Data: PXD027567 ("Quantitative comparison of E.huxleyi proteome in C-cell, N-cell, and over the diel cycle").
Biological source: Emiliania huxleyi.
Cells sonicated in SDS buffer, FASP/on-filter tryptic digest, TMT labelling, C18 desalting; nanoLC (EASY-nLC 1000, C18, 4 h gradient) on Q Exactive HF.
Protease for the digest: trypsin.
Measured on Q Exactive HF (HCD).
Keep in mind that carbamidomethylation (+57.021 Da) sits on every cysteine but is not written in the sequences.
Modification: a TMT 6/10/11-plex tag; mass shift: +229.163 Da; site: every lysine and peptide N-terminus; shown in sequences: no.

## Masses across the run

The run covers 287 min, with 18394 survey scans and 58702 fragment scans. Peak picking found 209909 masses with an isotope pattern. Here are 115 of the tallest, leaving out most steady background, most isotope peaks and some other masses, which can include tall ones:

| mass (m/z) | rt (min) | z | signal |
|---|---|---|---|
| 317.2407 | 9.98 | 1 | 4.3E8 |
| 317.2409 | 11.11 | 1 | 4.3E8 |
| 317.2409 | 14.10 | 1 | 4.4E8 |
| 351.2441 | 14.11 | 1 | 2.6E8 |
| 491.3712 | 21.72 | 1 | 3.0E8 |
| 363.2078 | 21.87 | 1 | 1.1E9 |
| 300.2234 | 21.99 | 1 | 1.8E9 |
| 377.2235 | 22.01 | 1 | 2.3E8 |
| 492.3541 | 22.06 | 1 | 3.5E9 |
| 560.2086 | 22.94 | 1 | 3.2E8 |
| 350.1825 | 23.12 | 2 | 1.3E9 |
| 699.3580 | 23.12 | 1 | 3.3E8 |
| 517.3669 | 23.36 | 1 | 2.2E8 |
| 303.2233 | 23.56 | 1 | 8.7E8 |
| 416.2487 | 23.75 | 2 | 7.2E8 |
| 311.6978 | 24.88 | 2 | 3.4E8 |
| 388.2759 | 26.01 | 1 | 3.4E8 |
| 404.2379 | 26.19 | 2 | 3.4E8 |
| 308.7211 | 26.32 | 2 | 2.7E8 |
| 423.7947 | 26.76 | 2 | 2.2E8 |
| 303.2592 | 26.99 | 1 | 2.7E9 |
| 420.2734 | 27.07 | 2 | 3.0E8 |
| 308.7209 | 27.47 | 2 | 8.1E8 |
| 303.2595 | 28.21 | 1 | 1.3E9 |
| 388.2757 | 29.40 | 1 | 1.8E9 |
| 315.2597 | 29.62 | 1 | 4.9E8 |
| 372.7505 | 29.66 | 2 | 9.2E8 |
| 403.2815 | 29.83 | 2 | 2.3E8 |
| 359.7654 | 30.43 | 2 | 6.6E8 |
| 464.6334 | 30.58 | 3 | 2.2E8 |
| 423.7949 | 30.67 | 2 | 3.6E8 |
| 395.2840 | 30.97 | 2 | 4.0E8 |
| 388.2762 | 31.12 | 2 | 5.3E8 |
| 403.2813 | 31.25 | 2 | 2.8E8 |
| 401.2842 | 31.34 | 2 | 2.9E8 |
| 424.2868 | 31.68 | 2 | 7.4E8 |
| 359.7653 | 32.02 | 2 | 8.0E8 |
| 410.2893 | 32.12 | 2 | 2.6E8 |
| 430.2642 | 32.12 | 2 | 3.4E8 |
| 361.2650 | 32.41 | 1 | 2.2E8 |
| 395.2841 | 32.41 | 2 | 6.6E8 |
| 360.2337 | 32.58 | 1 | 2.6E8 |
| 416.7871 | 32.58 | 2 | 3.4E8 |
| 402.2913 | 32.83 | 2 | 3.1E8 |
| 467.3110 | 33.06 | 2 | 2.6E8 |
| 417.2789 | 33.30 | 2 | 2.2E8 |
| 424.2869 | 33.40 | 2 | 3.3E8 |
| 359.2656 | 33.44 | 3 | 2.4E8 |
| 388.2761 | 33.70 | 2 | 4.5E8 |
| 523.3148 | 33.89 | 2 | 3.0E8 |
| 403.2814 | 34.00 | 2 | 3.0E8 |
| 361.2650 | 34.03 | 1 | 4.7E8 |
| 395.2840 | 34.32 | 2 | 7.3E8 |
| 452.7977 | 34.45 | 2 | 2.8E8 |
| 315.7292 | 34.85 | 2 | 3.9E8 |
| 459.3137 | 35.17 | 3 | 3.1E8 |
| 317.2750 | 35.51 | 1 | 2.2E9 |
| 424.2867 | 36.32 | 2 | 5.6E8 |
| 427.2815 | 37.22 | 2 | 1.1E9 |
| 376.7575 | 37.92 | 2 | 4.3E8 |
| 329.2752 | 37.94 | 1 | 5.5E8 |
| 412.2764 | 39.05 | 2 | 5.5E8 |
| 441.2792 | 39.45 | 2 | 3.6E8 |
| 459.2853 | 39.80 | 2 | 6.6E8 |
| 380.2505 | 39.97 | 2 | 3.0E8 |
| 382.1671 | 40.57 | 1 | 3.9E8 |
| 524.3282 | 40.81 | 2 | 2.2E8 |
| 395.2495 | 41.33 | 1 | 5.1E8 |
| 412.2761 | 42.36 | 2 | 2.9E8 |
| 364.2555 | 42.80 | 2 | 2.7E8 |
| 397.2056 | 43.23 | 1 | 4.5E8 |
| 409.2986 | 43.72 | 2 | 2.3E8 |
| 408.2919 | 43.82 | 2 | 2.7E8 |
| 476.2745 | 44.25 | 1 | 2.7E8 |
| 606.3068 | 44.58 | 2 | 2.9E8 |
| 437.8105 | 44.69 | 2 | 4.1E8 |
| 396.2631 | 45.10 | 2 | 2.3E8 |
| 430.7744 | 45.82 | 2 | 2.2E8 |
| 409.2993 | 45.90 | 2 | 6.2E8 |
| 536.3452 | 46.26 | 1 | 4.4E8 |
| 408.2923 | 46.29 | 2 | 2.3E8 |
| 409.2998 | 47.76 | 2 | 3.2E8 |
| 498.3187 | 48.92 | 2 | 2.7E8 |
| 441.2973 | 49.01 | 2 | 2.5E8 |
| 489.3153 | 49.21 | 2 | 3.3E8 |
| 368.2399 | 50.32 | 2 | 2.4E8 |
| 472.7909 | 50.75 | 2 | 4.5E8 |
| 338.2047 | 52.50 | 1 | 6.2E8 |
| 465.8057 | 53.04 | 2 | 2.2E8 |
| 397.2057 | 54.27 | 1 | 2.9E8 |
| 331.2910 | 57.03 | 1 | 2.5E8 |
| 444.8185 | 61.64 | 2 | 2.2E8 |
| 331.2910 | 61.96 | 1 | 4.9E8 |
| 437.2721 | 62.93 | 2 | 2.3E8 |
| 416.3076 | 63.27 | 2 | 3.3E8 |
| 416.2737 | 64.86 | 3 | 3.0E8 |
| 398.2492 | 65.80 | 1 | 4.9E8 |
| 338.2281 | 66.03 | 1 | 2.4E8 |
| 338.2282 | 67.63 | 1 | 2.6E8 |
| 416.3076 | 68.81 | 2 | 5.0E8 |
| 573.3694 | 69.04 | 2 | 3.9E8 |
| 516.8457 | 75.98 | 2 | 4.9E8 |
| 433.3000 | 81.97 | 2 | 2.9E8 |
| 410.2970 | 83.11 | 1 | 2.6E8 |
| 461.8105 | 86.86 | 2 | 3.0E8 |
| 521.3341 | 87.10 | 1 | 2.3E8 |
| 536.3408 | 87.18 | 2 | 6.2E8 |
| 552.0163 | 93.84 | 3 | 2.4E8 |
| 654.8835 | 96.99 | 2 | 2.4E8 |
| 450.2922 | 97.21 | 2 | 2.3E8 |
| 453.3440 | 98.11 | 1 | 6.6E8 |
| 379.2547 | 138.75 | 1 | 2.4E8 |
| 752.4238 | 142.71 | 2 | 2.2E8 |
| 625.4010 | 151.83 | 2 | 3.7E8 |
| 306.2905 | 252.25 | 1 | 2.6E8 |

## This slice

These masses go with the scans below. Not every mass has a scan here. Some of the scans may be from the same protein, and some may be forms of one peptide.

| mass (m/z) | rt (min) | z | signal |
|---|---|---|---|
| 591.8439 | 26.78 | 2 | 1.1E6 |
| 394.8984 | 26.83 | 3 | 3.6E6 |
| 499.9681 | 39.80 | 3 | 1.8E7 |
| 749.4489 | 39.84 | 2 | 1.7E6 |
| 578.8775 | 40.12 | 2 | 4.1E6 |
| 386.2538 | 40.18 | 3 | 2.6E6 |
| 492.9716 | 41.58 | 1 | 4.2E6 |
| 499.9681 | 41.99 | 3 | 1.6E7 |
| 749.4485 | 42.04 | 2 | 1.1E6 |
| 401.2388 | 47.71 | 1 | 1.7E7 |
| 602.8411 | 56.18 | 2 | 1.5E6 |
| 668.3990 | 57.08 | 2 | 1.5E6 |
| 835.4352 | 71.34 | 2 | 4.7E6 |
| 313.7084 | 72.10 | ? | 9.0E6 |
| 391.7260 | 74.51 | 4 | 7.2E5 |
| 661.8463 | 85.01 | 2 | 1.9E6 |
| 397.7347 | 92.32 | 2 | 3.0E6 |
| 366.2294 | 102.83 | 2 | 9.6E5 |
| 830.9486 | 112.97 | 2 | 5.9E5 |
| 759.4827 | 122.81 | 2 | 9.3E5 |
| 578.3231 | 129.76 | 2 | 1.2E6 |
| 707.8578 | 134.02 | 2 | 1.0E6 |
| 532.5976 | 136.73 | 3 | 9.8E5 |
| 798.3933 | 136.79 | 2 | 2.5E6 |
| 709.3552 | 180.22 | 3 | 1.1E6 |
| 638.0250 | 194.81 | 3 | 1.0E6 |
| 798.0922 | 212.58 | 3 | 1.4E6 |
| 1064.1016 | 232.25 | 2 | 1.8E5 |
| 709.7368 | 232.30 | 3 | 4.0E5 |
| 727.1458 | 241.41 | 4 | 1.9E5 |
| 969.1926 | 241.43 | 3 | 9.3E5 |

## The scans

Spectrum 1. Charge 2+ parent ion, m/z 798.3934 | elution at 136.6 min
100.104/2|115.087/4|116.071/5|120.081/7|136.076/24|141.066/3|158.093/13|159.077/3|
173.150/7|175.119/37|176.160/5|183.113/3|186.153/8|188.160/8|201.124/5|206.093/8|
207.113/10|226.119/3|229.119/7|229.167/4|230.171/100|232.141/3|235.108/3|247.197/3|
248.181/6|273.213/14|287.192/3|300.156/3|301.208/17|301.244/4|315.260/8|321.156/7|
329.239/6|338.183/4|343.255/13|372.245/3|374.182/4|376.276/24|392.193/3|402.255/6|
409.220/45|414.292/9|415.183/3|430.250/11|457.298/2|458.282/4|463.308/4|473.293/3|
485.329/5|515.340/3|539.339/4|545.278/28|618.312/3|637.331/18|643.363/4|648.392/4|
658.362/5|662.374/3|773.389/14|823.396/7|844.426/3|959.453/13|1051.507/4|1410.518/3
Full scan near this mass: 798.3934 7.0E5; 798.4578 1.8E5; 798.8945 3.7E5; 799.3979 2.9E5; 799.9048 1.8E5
Peak labels: y1 (175.12), y2 (338.18), y3 (409.22), y5 (637.33), y7 (823.40), y9 (1051.51), b1 (301.21), b2 (430.25), b3 (545.28), b4 (658.36), b5 (773.39), b6 (844.43), b7 (959.45), y1-NH3 (158.09), y2-NH3 (321.16), y3-NH3 (392.19), a1 (273.21), a2 (402.26), internal-DL-CO (201.12), internal-AY-CO (207.11), internal-DL (229.12), internal-AY (235.11), internal-LDA (300.16), internal-DLDA (415.18), imm Y (136.08), tag ion (230.17)
Possible sequences: {"AEDLDADLDAYR": "very strong"}
Protein: RRM domain-containing protein (EHUX00137_LOCUS20154, A0A7S3SGX8)

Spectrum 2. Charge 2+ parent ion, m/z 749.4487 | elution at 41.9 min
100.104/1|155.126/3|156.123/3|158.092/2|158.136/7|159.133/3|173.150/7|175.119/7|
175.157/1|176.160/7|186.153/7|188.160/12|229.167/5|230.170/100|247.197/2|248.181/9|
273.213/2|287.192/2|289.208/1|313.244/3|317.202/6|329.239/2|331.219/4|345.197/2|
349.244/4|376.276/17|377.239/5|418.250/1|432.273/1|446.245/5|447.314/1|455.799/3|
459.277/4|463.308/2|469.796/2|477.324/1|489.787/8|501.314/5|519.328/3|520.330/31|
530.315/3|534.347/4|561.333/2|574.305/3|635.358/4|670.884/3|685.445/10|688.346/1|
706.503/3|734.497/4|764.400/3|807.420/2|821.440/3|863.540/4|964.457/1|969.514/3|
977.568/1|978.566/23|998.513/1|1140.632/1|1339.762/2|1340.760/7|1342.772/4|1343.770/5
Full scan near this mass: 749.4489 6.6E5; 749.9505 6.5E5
Peak labels: y1 (376.28), y2 (463.31), y3 (520.33), y4 (635.36), y5 (764.40), b2 (734.50), b3 (863.54), b4 (978.57), b4^2 (489.79), a2 (706.50), tag ion (230.17)
Possible sequences: {"KFEDGSK": "strong", "FKEDGSK": "very weak"}
Protein: V-type proton ATPase subunit S1/VOA1 transmembrane domain-containing protein (EHUX00137_LOCUS16179, A0A7S3WCG2)

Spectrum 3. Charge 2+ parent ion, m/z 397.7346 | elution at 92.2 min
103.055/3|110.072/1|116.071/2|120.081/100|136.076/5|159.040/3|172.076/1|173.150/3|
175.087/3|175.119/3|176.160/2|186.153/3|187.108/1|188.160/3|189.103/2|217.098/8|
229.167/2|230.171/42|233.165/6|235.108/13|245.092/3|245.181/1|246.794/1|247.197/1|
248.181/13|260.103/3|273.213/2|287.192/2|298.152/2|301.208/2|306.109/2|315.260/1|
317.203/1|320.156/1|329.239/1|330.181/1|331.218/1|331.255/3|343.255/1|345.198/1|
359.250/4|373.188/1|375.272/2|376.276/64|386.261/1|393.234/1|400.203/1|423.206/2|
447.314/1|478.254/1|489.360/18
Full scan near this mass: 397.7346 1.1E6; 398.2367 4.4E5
Peak labels: -
Possible sequences: no peptide assigned

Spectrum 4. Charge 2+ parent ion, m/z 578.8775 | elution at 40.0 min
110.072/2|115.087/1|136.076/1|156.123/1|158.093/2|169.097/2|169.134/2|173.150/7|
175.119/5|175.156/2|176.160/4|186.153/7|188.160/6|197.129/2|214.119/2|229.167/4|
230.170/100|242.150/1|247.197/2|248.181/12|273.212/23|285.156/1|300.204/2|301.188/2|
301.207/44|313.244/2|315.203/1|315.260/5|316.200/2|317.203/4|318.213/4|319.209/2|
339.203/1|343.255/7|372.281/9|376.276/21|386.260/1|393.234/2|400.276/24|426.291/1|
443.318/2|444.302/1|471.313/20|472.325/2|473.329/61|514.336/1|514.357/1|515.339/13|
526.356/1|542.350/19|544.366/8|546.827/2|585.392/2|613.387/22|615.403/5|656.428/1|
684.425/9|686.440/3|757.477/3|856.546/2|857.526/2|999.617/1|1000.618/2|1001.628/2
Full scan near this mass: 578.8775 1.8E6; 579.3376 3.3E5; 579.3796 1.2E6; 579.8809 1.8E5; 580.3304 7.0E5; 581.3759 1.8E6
Peak labels: y1 (376.28), y2 (473.33), y3 (544.37), y4 (615.40), y5 (686.44), y6 (757.48), y7 (856.55), b1 (301.21), b2 (400.28), b3 (471.31), b4 (542.35), b5 (613.39), b6 (684.43), y3-H2O (526.36), a1 (273.21), a2 (372.28), a3 (443.32), a4 (514.36), a5 (585.39), a6 (656.43), internal-AP (169.10), internal-AAA (214.12), internal-VAA (242.15), internal-AAAA (285.16), tag ion (230.17)
Possible sequences: {"AVAAAAPK": "very strong"}
Protein: RRM domain-containing protein (EHUX00137_LOCUS20154, A0A7S3SGX8)

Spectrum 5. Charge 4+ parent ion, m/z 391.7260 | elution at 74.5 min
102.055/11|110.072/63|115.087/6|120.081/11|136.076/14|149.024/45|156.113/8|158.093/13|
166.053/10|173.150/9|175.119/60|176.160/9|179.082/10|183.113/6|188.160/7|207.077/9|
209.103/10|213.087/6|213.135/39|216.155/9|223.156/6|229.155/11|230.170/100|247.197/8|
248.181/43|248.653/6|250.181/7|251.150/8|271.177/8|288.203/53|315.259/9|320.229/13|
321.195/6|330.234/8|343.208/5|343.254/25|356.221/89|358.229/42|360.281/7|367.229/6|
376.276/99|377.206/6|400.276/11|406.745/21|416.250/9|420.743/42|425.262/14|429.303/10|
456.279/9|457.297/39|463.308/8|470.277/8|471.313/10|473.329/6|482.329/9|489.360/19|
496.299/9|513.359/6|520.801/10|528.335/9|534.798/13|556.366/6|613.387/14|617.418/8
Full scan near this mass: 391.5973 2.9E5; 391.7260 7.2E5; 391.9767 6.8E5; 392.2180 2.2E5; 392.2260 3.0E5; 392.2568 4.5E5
Peak labels: y1 (175.12), y2 (288.20), y3 (425.26), y3^2 (213.14), y4 (496.30), y4^2 (248.65), b1 (343.25), b2^2 (250.18), b4^2 (356.22), b5^2 (420.74), b6^2 (470.28), b7^2 (534.80), y1-NH3 (158.09), y2-NH3 (271.18), b2-NH3 (482.33), a1 (315.26), imm E (102.06), imm H (110.07), tag ion (230.17)
Possible sequences: {"LRPDEVEAHLR": "very strong"}
Protein: V-type proton ATPase subunit S1/VOA1 transmembrane domain-containing protein (EHUX00137_LOCUS16179, A0A7S3WCG2)

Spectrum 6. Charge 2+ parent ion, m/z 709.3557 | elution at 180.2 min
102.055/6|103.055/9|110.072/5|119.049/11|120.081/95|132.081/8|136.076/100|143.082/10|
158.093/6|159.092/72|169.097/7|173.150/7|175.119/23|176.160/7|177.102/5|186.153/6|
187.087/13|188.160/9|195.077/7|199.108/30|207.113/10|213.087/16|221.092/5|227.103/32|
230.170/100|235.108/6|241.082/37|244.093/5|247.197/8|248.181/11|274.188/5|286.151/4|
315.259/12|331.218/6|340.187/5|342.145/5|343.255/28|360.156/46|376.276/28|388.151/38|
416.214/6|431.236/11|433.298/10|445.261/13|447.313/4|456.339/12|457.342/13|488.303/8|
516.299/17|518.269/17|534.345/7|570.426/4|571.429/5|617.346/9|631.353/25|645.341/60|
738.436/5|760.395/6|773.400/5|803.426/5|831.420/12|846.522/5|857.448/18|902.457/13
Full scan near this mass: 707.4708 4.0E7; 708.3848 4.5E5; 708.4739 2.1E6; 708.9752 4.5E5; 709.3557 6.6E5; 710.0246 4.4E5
Peak labels: -
Possible sequences: none found
Part of the spectrum fits: TNAEWAYGFPELSGAQR, charge 3, m/z 709.35; its peaks: y1 (175.12), y4 (431.24), b2 (445.26), b3 (516.30), y5 (518.27), y6 (631.35), b4 (645.34), y7 (760.40), b5 (831.42), y8 (857.45), b6 (902.46)

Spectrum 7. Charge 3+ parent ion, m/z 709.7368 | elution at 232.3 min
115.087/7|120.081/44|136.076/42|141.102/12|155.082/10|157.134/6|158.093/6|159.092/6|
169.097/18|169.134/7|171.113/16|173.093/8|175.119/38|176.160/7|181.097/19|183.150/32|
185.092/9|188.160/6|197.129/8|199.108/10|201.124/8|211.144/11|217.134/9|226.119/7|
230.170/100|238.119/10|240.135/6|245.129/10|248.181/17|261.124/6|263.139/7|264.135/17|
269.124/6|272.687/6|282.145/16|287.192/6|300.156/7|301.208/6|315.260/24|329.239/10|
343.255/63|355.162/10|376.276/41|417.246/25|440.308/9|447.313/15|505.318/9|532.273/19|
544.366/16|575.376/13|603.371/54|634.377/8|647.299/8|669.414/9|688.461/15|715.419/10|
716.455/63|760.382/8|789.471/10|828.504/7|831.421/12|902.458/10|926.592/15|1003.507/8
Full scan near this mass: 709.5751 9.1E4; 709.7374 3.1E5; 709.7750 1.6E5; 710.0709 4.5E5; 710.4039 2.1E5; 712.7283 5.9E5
Peak labels: y1 (175.12), y3 (417.25), y4 (532.27), y5 (647.30), y6 (760.38), y7 (831.42), y8 (902.46), y9 (1003.51), b1 (343.26), b2 (440.31), b3 (603.37), b4 (716.46), b6 (926.59), y1-NH3 (158.09), a1 (315.26), a3 (575.38), a4 (688.46), internal-PTT-H2O (282.15), internal-PTT (300.16), imm Y (136.08), tag ion (230.17)
Possible sequences: {"LPYLPLPTTAALDDLER": "very strong"}
Protein: Uncharacterized protein (EMIHUDRAFT_218138, R1CZ47)

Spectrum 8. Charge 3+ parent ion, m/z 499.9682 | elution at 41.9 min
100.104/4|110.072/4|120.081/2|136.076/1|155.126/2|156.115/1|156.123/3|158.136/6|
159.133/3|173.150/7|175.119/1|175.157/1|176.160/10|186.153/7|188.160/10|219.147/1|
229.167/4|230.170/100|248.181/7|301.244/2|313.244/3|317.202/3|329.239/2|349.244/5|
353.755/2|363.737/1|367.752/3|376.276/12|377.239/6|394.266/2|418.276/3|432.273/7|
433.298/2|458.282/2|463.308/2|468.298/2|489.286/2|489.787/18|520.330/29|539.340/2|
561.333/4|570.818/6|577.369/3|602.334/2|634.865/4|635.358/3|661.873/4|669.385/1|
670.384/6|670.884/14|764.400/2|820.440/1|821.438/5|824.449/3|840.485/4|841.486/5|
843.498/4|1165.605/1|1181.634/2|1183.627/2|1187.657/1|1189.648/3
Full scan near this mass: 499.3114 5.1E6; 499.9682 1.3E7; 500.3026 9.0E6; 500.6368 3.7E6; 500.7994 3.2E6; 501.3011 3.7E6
The same neutral mass as scan 2, in a different charge state and at about the same time. Recurring here: scan 2's b4^2, y1, y2, y3, y4 and y5.
Peak labels: y1 (376.28), y2 (463.31), y3 (520.33), y4 (635.36), y5 (764.40), b2^2 (367.75), b3^2 (432.27), b4^2 (489.79), imm F (120.08), tag ion (230.17)
Possible sequences: {"KFEDGSK": "strong"}
Protein: V-type proton ATPase subunit S1/VOA1 transmembrane domain-containing protein (EHUX00137_LOCUS16179, A0A7S3WCG2)

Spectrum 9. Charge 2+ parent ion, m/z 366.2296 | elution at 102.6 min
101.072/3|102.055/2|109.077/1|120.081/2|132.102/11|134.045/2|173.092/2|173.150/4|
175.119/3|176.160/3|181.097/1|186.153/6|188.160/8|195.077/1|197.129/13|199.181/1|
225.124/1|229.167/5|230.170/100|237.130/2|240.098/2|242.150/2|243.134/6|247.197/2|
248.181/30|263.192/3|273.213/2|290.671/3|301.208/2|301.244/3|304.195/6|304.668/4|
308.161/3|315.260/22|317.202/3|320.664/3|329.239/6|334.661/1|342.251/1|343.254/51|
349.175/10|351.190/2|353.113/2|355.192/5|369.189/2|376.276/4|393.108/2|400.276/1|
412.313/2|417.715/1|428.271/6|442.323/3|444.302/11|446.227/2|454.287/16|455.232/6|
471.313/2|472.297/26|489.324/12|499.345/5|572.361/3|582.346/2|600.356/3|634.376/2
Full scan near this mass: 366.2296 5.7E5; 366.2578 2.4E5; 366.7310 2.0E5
Peak labels: -
Possible sequences: unassigned

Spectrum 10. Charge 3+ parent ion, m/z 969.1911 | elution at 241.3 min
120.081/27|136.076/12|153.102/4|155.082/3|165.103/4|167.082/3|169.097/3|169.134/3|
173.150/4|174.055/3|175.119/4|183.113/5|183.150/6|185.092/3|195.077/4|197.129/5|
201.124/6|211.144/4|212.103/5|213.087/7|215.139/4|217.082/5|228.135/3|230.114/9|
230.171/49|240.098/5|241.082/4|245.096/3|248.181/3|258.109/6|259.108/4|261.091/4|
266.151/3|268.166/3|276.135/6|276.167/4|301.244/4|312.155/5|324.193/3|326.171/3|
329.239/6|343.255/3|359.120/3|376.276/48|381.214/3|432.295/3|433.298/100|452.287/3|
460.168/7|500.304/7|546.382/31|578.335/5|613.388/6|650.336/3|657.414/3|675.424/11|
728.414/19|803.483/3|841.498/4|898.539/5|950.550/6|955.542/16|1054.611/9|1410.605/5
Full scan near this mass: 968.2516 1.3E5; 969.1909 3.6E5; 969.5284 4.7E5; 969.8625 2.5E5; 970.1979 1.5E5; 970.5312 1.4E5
Peak labels: y1 (376.28), y2 (433.30), y3 (546.38), y4 (675.42), y5 (803.48), y6 (950.55), b1 (329.24), b3 (500.30), b4 (613.39), b5 (728.41), b6 (841.50), b7 (955.54), b8 (1054.61), y4-H2O (657.41), a1 (301.24), internal-VT-H2O (183.11), internal-VT (201.12), internal-TQ-H2O (212.10), internal-SE (217.08), internal-NL (228.14), internal-TQ (230.11), internal-QE-H2O (240.10), internal-QE (258.11), internal-FQ (276.14), internal-QDD (359.12), internal-TQDD (460.17), imm F (120.08), tag ion (230.17)
Possible sequences: {"VGNLDLNVTQDDLSELFQEIGK": "very strong"}
Protein: RRM domain-containing protein (EHUX00137_LOCUS20154, A0A7S3SGX8)

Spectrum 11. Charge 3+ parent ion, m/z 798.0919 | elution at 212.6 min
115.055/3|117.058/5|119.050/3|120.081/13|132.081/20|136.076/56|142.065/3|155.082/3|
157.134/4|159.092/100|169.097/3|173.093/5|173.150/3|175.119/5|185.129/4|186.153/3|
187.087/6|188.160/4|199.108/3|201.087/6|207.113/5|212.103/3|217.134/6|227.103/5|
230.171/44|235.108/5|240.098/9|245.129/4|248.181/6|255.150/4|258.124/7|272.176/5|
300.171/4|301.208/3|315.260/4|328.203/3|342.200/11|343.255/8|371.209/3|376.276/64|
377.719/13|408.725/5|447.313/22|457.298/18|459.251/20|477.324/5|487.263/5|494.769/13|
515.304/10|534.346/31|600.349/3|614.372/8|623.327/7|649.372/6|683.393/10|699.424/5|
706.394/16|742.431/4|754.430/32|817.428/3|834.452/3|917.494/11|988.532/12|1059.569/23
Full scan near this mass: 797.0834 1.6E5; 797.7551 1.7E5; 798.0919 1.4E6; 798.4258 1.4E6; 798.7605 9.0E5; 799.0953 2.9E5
Peak labels: y1 (376.28), y2 (447.31), y3 (534.35), y4 (649.37), y5 (706.39), y6 (834.45), b1 (343.26), b2 (457.30), b4 (683.39), b5 (754.43), b6 (917.49), b7 (988.53), b8 (1059.57), y6-NH3 (817.43), y6-H2O^2 (408.73), a1 (315.26), internal-LA-CO (157.13), internal-EA-CO (173.09), internal-LA (185.13), internal-PE-CO (199.11), internal-EA (201.09), internal-AY-CO (207.11), internal-NP (212.10), internal-PE (227.10), internal-AY (235.11), internal-AW (258.12), internal-WL-CO (272.18), internal-WL (300.17), internal-AWL (371.21), imm Y (136.08), imm W (159.09), tag ion (230.17)
Possible sequences: {"LNPEAYAAWLAEQGDSAK": "very strong"}
Protein: Uncharacterized protein (EHUX00137_LOCUS48284, A0A7S3XA83)

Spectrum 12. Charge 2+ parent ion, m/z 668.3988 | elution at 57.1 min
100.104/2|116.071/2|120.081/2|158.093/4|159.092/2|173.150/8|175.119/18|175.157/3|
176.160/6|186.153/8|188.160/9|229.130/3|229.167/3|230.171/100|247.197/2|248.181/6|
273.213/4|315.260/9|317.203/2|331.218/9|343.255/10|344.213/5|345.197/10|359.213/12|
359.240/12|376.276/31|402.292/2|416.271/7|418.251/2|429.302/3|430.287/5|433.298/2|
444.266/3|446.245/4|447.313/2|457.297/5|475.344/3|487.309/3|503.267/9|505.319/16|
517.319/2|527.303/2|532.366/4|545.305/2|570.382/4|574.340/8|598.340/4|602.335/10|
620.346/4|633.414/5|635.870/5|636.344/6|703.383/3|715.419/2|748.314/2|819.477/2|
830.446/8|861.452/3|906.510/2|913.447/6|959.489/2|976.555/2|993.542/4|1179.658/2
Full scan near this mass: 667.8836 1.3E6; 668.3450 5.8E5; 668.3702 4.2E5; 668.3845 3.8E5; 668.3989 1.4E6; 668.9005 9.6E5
Peak labels: y1 (376.28), y2 (475.34), y3 (532.37), y4 (633.41), y6 (819.48), y7 (906.51), y8 (993.54), b1 (343.26), b2 (430.29), b3 (517.32), b4 (574.34), b5 (703.38), b7 (861.45), a1 (315.26), a2 (402.29), tag ion (230.17)
Possible sequences: {"LSSGETGVK": "very strong"}
Protein: V-type proton ATPase subunit S1/VOA1 transmembrane domain-containing protein (EHUX00137_LOCUS16179, A0A7S3WCG2)
Looks chimeric with: ESGVIDEK, charge 2, m/z 667.88; its peaks: b2 (446.25), b3 (503.27), y2 (505.32), b4 (602.34), y3 (620.35), b5 (715.42), b6 (830.45), b7 (959.49), y7 (976.56)

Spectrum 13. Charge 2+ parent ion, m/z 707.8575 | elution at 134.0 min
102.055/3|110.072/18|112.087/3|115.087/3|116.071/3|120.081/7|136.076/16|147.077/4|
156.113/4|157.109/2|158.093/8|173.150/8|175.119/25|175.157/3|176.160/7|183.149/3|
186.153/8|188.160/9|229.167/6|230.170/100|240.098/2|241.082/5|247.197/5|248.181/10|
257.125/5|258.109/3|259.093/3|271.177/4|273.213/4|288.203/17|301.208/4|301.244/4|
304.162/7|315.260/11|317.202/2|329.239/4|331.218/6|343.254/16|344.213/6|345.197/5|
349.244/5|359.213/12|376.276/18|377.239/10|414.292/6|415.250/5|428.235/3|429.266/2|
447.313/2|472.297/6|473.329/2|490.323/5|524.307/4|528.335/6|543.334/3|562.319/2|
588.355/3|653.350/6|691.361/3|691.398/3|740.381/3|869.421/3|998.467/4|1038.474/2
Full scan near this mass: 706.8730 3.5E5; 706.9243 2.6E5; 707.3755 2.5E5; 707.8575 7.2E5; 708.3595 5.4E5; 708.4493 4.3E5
Peak labels: y1 (175.12), y2 (288.20), y8 (1038.47), b1 (377.24), b2 (524.31), b3 (653.35), b4 (740.38), b5 (869.42), b6 (998.47), y1-H2O (157.11), y1-NH3 (158.09), y2-NH3 (271.18), a1 (349.24), imm E (102.06), imm R-NH3 (112.09), imm F (120.08), tag ion (230.17)
Possible sequences: {"FFESEEELR": "very strong"}
Protein: Methyltransferase type 11 domain-containing protein (EMIHUDRAFT_442892, R1D1D7)

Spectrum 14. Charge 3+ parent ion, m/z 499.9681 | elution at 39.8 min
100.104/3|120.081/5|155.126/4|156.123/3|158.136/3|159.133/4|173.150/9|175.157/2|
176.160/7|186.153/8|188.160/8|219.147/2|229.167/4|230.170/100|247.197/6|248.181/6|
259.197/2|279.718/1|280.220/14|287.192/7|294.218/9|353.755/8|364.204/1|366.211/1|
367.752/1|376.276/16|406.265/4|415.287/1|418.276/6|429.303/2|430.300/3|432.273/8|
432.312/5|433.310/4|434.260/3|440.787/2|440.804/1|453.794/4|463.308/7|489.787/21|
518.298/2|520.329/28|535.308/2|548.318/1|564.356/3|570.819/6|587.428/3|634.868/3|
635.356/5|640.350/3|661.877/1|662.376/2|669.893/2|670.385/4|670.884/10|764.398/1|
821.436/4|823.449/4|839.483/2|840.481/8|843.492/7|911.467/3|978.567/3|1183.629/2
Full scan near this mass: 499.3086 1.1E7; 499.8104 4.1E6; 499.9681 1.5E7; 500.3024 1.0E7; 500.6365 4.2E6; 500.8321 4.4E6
Same precursor as scan 8, but 2 min earlier. The peaks in common include scan 8's b2^2, b3^2, b4^2, y1, y2, y3, y4 and y5.
Peak labels: y1 (376.28), y2 (463.31), y3 (520.33), y4 (635.36), y5 (764.40), y6 (911.47), b1 (587.43), b1^2 (294.22), b2^2 (367.75), b3^2 (432.27), b4 (978.57), b4^2 (489.79), b5^2 (518.30), imm F (120.08), tag ion (230.17)
Possible sequences: {"KFEDGSK": "very strong"}
Protein: V-type proton ATPase subunit S1/VOA1 transmembrane domain-containing protein (EHUX00137_LOCUS16179, A0A7S3WCG2)

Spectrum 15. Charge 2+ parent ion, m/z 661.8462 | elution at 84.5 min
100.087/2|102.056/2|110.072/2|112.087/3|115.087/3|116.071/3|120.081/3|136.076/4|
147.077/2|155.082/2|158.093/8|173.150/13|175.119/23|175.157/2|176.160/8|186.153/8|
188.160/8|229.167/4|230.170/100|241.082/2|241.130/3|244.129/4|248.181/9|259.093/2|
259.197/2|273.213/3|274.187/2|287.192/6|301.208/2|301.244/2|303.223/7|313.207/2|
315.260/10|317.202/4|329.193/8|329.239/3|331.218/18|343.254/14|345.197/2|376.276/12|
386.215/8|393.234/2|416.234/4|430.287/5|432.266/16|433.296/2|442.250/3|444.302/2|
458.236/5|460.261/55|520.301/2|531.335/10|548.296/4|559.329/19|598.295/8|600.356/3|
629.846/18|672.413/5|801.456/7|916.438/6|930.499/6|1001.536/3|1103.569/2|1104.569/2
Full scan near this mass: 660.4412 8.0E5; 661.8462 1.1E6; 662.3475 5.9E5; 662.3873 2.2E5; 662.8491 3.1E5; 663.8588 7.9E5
Peak labels: y1 (175.12), b1 (343.25), b2 (430.29), b3 (559.33), b4 (672.41), b5 (801.46), b6 (930.50), b7 (1001.54), y1-NH3 (158.09), y3-CH4SO (329.19), y4-CH4SO (458.24), y8-CH4SO (916.44), a1 (315.26), a3 (531.34), parent-CH4SO^2 (629.85), imm E (102.06), imm R-NH3 (112.09), tag ion (230.17)
Possible sequences: {"ISELEEAM[Oxidation]R": "strong"}
Protein: SEC63 domain-containing protein (EHUX00137_LOCUS33370, A0A7S3T8I5)

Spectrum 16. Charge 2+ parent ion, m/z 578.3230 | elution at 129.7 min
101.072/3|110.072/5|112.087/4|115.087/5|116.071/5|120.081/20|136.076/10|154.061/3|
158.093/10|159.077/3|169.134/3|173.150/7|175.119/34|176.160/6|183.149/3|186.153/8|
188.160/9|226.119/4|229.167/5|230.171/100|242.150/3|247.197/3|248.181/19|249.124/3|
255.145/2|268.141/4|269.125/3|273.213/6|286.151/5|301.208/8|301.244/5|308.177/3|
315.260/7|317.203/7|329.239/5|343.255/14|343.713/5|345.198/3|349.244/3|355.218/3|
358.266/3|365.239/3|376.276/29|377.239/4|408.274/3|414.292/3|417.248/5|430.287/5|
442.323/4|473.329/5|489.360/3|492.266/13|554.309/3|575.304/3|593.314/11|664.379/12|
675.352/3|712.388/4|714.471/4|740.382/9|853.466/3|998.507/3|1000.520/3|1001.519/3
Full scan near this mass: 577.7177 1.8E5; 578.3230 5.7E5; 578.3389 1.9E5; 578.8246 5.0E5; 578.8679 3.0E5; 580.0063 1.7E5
Peak labels: y1 (175.12), y5 (664.38), b1 (377.24), b2 (492.27), b3 (593.31), b4 (740.38), b5 (853.47), y1-NH3 (158.09), y2-NH3 (286.15), b3-H2O (575.30), a1 (349.24), a4 (712.39), imm Q (101.07), imm R-NH3 (112.09), imm F (120.08), tag ion (230.17)
Possible sequences: {"FDTFIQR": "very strong"}
Protein: Longin domain-containing protein (EMIHUDRAFT_236388, R1CUX2)

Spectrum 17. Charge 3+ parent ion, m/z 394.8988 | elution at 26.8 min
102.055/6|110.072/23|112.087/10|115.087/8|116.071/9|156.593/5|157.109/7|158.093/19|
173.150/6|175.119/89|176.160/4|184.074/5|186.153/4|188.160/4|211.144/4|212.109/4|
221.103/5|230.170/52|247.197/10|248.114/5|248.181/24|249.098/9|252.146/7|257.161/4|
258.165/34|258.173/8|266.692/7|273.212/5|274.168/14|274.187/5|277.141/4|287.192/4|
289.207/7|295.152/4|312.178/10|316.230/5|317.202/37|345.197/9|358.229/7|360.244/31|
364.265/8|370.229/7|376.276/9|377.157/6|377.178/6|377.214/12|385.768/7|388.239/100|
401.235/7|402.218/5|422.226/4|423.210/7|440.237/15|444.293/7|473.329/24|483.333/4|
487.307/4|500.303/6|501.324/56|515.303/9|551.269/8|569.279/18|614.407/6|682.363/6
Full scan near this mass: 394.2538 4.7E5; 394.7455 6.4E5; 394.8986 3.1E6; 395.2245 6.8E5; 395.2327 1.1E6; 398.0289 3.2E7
Peak labels: y1 (175.12), y2 (312.18), y2^2 (156.59), y3 (440.24), y4 (569.28), y5 (682.36), b1 (317.20), b2 (388.24), b3 (501.32), b4 (614.41), y1-H2O (157.11), y1-NH3 (158.09), y2-NH3 (295.15), y3-H2O (422.23), y3-NH3 (423.21), y3-NH3^2 (212.11), y4-H2O (551.27), b2-H2O (370.23), a1 (289.21), a2 (360.24), a3 (473.33), imm E (102.06), imm H (110.07), imm R-NH3 (112.09), tag ion (230.17)
Possible sequences: {"SAIIEQHR": "very strong"}
Protein: Uncharacterized protein (EMIHUDRAFT_243857, R1C513)

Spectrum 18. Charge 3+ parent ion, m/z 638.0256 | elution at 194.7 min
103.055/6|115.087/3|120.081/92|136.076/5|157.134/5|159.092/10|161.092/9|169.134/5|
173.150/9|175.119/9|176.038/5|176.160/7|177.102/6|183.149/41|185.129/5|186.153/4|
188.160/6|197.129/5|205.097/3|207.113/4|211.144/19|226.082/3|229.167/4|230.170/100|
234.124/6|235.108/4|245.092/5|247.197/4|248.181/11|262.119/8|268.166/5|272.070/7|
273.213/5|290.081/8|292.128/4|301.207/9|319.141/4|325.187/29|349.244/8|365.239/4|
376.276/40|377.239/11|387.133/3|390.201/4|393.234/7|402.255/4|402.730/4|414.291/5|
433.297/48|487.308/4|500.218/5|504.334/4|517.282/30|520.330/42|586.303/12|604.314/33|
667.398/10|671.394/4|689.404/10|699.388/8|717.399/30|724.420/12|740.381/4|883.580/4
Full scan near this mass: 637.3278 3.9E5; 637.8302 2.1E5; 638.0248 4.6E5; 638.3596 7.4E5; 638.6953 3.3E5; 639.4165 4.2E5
Peak labels: y1 (376.28), y2 (433.30), y3 (520.33), y4 (667.40), y5 (724.42), b1 (301.21), b2 (402.26), b3 (517.28), b4 (604.31), b5 (717.40), b4-H2O (586.30), b5-H2O (699.39), a1 (273.21), a5 (689.40), internal-FG-CO (177.10), internal-LP-CO (183.15), internal-FG (205.10), internal-FS-CO (207.11), internal-LP (211.14), internal-NF-CO (234.12), internal-FS (235.11), internal-NF (262.12), internal-GFS (292.13), internal-NFG (319.14), internal-PLN (325.19), imm F (120.08), tag ion (230.17)
Possible sequences: {"ATDSLPLNFGFSGK": "very strong"}
Protein: urease (EHUX00137_LOCUS97, A0A7S3RCA7)

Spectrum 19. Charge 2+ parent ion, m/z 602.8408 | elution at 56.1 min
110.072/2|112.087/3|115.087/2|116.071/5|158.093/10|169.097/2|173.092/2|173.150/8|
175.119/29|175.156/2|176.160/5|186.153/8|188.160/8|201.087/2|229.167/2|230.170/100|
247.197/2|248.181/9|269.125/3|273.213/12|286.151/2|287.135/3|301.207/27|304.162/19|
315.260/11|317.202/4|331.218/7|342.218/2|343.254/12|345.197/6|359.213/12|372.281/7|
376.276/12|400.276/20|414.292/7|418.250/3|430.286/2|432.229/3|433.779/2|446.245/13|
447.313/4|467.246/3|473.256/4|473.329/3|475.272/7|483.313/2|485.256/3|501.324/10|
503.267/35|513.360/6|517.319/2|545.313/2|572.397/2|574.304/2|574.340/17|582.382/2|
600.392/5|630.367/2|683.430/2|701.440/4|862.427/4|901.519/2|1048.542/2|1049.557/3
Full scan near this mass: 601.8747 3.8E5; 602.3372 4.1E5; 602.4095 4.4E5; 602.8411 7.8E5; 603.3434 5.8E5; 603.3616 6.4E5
Peak labels: y1 (175.12), y2 (304.16), y8 (862.43), b1 (343.25), b2 (414.29), b3 (501.32), b4 (600.39), b5 (701.44), b7 (901.52), y1-NH3 (158.09), y2-H2O (286.15), y2-NH3 (287.14), b3-H2O (483.31), b4-H2O (582.38), b5-H2O (683.43), a1 (315.26), a3 (473.33), a4 (572.40), imm R-NH3 (112.09), tag ion (230.17)
Possible sequences: {"LASVTAEER": "very strong"}
Protein: DNA mismatch repair proteins mutS family domain-containing protein (EMIHUDRAFT_451702, R1DX04)

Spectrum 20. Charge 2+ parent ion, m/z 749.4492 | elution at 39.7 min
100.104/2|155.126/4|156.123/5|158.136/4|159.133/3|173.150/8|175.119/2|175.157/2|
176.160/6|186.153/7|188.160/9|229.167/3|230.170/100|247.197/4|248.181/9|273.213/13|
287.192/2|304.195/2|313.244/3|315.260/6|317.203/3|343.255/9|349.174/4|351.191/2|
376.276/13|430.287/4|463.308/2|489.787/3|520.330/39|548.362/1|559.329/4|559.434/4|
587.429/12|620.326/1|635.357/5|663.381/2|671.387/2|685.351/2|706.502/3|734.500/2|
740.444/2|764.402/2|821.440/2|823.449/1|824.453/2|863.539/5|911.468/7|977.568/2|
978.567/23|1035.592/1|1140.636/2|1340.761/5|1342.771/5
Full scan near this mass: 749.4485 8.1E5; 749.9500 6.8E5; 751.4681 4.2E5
Same precursor as scan 2, but 2 min earlier. Shared peaks include scan 2's b3, b4, b4^2, y1, y2, y3, y4 and y5.
Peak labels: y1 (376.28), y2 (463.31), y3 (520.33), y4 (635.36), y5 (764.40), y6 (911.47), b1 (587.43), b2 (734.50), b3 (863.54), b4 (978.57), b4^2 (489.79), b5 (1035.59), a1 (559.43), a2 (706.50), parent-H2O^2 (740.44), tag ion (230.17)
Possible sequences: {"KFEDGSK": "very strong"}
Protein: V-type proton ATPase subunit S1/VOA1 transmembrane domain-containing protein (EHUX00137_LOCUS16179, A0A7S3WCG2)

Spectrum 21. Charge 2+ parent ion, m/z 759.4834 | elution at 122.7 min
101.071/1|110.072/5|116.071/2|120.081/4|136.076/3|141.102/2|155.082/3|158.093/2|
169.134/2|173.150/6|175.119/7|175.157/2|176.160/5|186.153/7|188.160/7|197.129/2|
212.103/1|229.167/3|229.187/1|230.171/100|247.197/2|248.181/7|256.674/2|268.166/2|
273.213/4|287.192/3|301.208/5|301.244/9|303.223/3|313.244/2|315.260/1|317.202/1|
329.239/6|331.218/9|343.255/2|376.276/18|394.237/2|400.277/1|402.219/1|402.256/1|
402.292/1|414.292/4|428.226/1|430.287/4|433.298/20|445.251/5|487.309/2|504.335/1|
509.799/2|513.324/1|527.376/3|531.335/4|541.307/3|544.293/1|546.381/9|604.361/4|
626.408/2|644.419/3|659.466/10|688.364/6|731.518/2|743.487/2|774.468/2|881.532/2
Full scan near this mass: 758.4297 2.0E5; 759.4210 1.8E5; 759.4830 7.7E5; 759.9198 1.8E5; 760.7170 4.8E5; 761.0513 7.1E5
Peak labels: y1 (376.28), y4 (604.36), y6 (774.47), b1 (331.22), b2 (430.29), b3 (531.34), b4 (644.42), b5 (743.49), b3-H2O (513.32), b4-H2O (626.41), a1 (303.22), a2 (402.29), tag ion (230.17)
Possible sequences: {"TVTLVAVGGNK at M+1": "very strong"}
Protein: urease (EHUX00137_LOCUS97, A0A7S3RCA7)

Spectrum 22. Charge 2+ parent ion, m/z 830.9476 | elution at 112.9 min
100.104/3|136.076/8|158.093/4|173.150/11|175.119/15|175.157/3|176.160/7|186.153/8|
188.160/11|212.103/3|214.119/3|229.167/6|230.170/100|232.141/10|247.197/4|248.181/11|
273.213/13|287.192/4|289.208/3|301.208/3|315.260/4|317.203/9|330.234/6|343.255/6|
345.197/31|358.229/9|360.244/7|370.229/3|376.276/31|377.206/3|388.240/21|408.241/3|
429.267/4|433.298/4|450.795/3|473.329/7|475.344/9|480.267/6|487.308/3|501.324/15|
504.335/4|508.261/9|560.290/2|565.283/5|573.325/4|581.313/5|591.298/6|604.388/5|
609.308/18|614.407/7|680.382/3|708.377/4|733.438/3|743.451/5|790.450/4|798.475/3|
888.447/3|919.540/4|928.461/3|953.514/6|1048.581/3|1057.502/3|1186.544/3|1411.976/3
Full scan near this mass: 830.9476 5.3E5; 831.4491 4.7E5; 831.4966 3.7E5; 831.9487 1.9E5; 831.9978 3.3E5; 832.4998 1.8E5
Peak labels: y1 (376.28), y2 (475.34), y3 (604.39), y5 (790.45), y6 (953.51), b1 (345.20), b2 (508.26), b3 (609.31), b4 (708.38), b6 (928.46), b7 (1057.50), b8 (1186.54), b3-H2O (591.30), a1 (317.20), a2 (480.27), a3 (581.31), a4 (680.38), imm Y (136.08), tag ion (230.17)
Possible sequences: {"DYTVYGEEVK": "very strong"}
Protein: urease (EHUX00137_LOCUS97, A0A7S3RCA7)
Looks chimeric with: SAIIESVGTAQK, charge 2, m/z 831.50; its peaks: b2 (388.24), b3 (501.32), y2 (504.34), b4 (614.41), y5 (733.44), b5 (743.45), y7 (919.54), y8 (1048.58)

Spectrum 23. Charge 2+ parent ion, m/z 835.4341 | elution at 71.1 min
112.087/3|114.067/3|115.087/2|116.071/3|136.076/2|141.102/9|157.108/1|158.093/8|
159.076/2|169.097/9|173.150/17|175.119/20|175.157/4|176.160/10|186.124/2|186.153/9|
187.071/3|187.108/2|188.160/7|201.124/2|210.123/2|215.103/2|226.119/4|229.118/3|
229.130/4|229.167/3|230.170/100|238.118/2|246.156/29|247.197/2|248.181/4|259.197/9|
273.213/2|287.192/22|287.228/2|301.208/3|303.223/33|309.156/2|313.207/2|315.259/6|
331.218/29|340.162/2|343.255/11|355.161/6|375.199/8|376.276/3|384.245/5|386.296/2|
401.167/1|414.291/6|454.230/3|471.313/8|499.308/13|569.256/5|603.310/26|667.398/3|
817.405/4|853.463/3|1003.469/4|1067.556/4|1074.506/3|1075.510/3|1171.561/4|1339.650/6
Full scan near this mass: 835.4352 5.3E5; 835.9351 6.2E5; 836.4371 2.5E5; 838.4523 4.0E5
Peak labels: -
Possible sequences: unassigned

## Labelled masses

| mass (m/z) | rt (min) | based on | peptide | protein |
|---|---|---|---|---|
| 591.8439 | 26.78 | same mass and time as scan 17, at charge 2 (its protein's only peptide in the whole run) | SAIIEQHR | Uncharacterized protein (R1C513) (rests on one peptide) |
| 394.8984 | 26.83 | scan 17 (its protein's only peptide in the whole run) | SAIIEQHR | Uncharacterized protein (R1C513) (rests on one peptide) |
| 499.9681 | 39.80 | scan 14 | KFEDGSK | V-type proton ATPase subunit S1/VOA1 transmembrane domain-containing protein (A0A7S3WCG2) |
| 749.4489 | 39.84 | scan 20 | KFEDGSK | V-type proton ATPase subunit S1/VOA1 transmembrane domain-containing protein (A0A7S3WCG2) |
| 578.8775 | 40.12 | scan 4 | AVAAAAPK | RRM domain-containing protein (A0A7S3SGX8) |
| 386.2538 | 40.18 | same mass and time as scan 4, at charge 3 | AVAAAAPK | RRM domain-containing protein (A0A7S3SGX8) |
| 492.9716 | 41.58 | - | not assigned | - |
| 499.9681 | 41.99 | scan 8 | KFEDGSK | V-type proton ATPase subunit S1/VOA1 transmembrane domain-containing protein (A0A7S3WCG2) |
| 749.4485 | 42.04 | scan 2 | KFEDGSK | V-type proton ATPase subunit S1/VOA1 transmembrane domain-containing protein (A0A7S3WCG2) |
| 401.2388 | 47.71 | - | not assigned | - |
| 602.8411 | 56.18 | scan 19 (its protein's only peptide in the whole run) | LASVTAEER | DNA mismatch repair proteins mutS family domain-containing protein (R1DX04) (rests on one peptide) |
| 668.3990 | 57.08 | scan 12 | LSSGETGVK | V-type proton ATPase subunit S1/VOA1 transmembrane domain-containing protein (A0A7S3WCG2) |
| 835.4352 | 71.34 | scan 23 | not assigned | - |
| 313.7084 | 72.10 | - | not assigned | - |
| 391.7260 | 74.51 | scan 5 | LRPDEVEAHLR | V-type proton ATPase subunit S1/VOA1 transmembrane domain-containing protein (A0A7S3WCG2) |
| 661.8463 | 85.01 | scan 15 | ISELEEAM[Oxidation]R | SEC63 domain-containing protein (A0A7S3T8I5) |
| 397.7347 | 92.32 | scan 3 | not assigned | - |
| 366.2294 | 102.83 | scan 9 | not assigned | - |
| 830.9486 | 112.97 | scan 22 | DYTVYGEEVK | urease (A0A7S3RCA7) |
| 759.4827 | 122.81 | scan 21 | TVTLVAVGGNK at M+1 | urease (A0A7S3RCA7) |
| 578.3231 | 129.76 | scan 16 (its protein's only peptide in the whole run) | FDTFIQR | Longin domain-containing protein (R1CUX2) (rests on one peptide) |
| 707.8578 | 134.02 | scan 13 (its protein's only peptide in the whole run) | FFESEEELR | Methyltransferase type 11 domain-containing protein (R1D1D7) (rests on one peptide) |
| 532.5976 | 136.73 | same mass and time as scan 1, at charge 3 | AEDLDADLDAYR | RRM domain-containing protein (A0A7S3SGX8) |
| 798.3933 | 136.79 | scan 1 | AEDLDADLDAYR | RRM domain-containing protein (A0A7S3SGX8) |
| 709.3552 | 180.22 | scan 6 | not assigned | - |
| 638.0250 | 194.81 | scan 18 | ATDSLPLNFGFSGK | urease (A0A7S3RCA7) |
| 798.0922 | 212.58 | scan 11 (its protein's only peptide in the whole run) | LNPEAYAAWLAEQGDSAK | Uncharacterized protein (A0A7S3XA83) (rests on one peptide) |
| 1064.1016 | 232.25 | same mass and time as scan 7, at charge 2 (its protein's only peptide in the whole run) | LPYLPLPTTAALDDLER | Uncharacterized protein (R1CZ47) (rests on one peptide) |
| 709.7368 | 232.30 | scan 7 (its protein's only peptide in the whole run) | LPYLPLPTTAALDDLER | Uncharacterized protein (R1CZ47) (rests on one peptide) |
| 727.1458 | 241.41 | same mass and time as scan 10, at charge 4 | VGNLDLNVTQDDLSELFQEIGK | RRM domain-containing protein (A0A7S3SGX8) |
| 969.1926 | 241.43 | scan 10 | VGNLDLNVTQDDLSELFQEIGK | RRM domain-containing protein (A0A7S3SGX8) |

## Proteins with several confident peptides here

- Scans 1, 4 and 10: 3 peptides of RRM domain-containing protein (EHUX00137_LOCUS20154, A0A7S3SGX8). These scans cover residues 74-81, 91-112 and 242-253 of its 256 residues.
- Scans 2, 5, 8, 12, 14 and 20: 3 peptides of V-type proton ATPase subunit S1/VOA1 transmembrane domain-containing protein (EHUX00137_LOCUS16179, A0A7S3WCG2). These scans cover residues 153-163, 226-234 and 270-276 of its 278 residues.
- Scans 18, 21 and 22: 3 peptides of urease (EHUX00137_LOCUS97, A0A7S3RCA7). These scans cover residues 252-262, 340-349 and 492-505 of its 877 residues.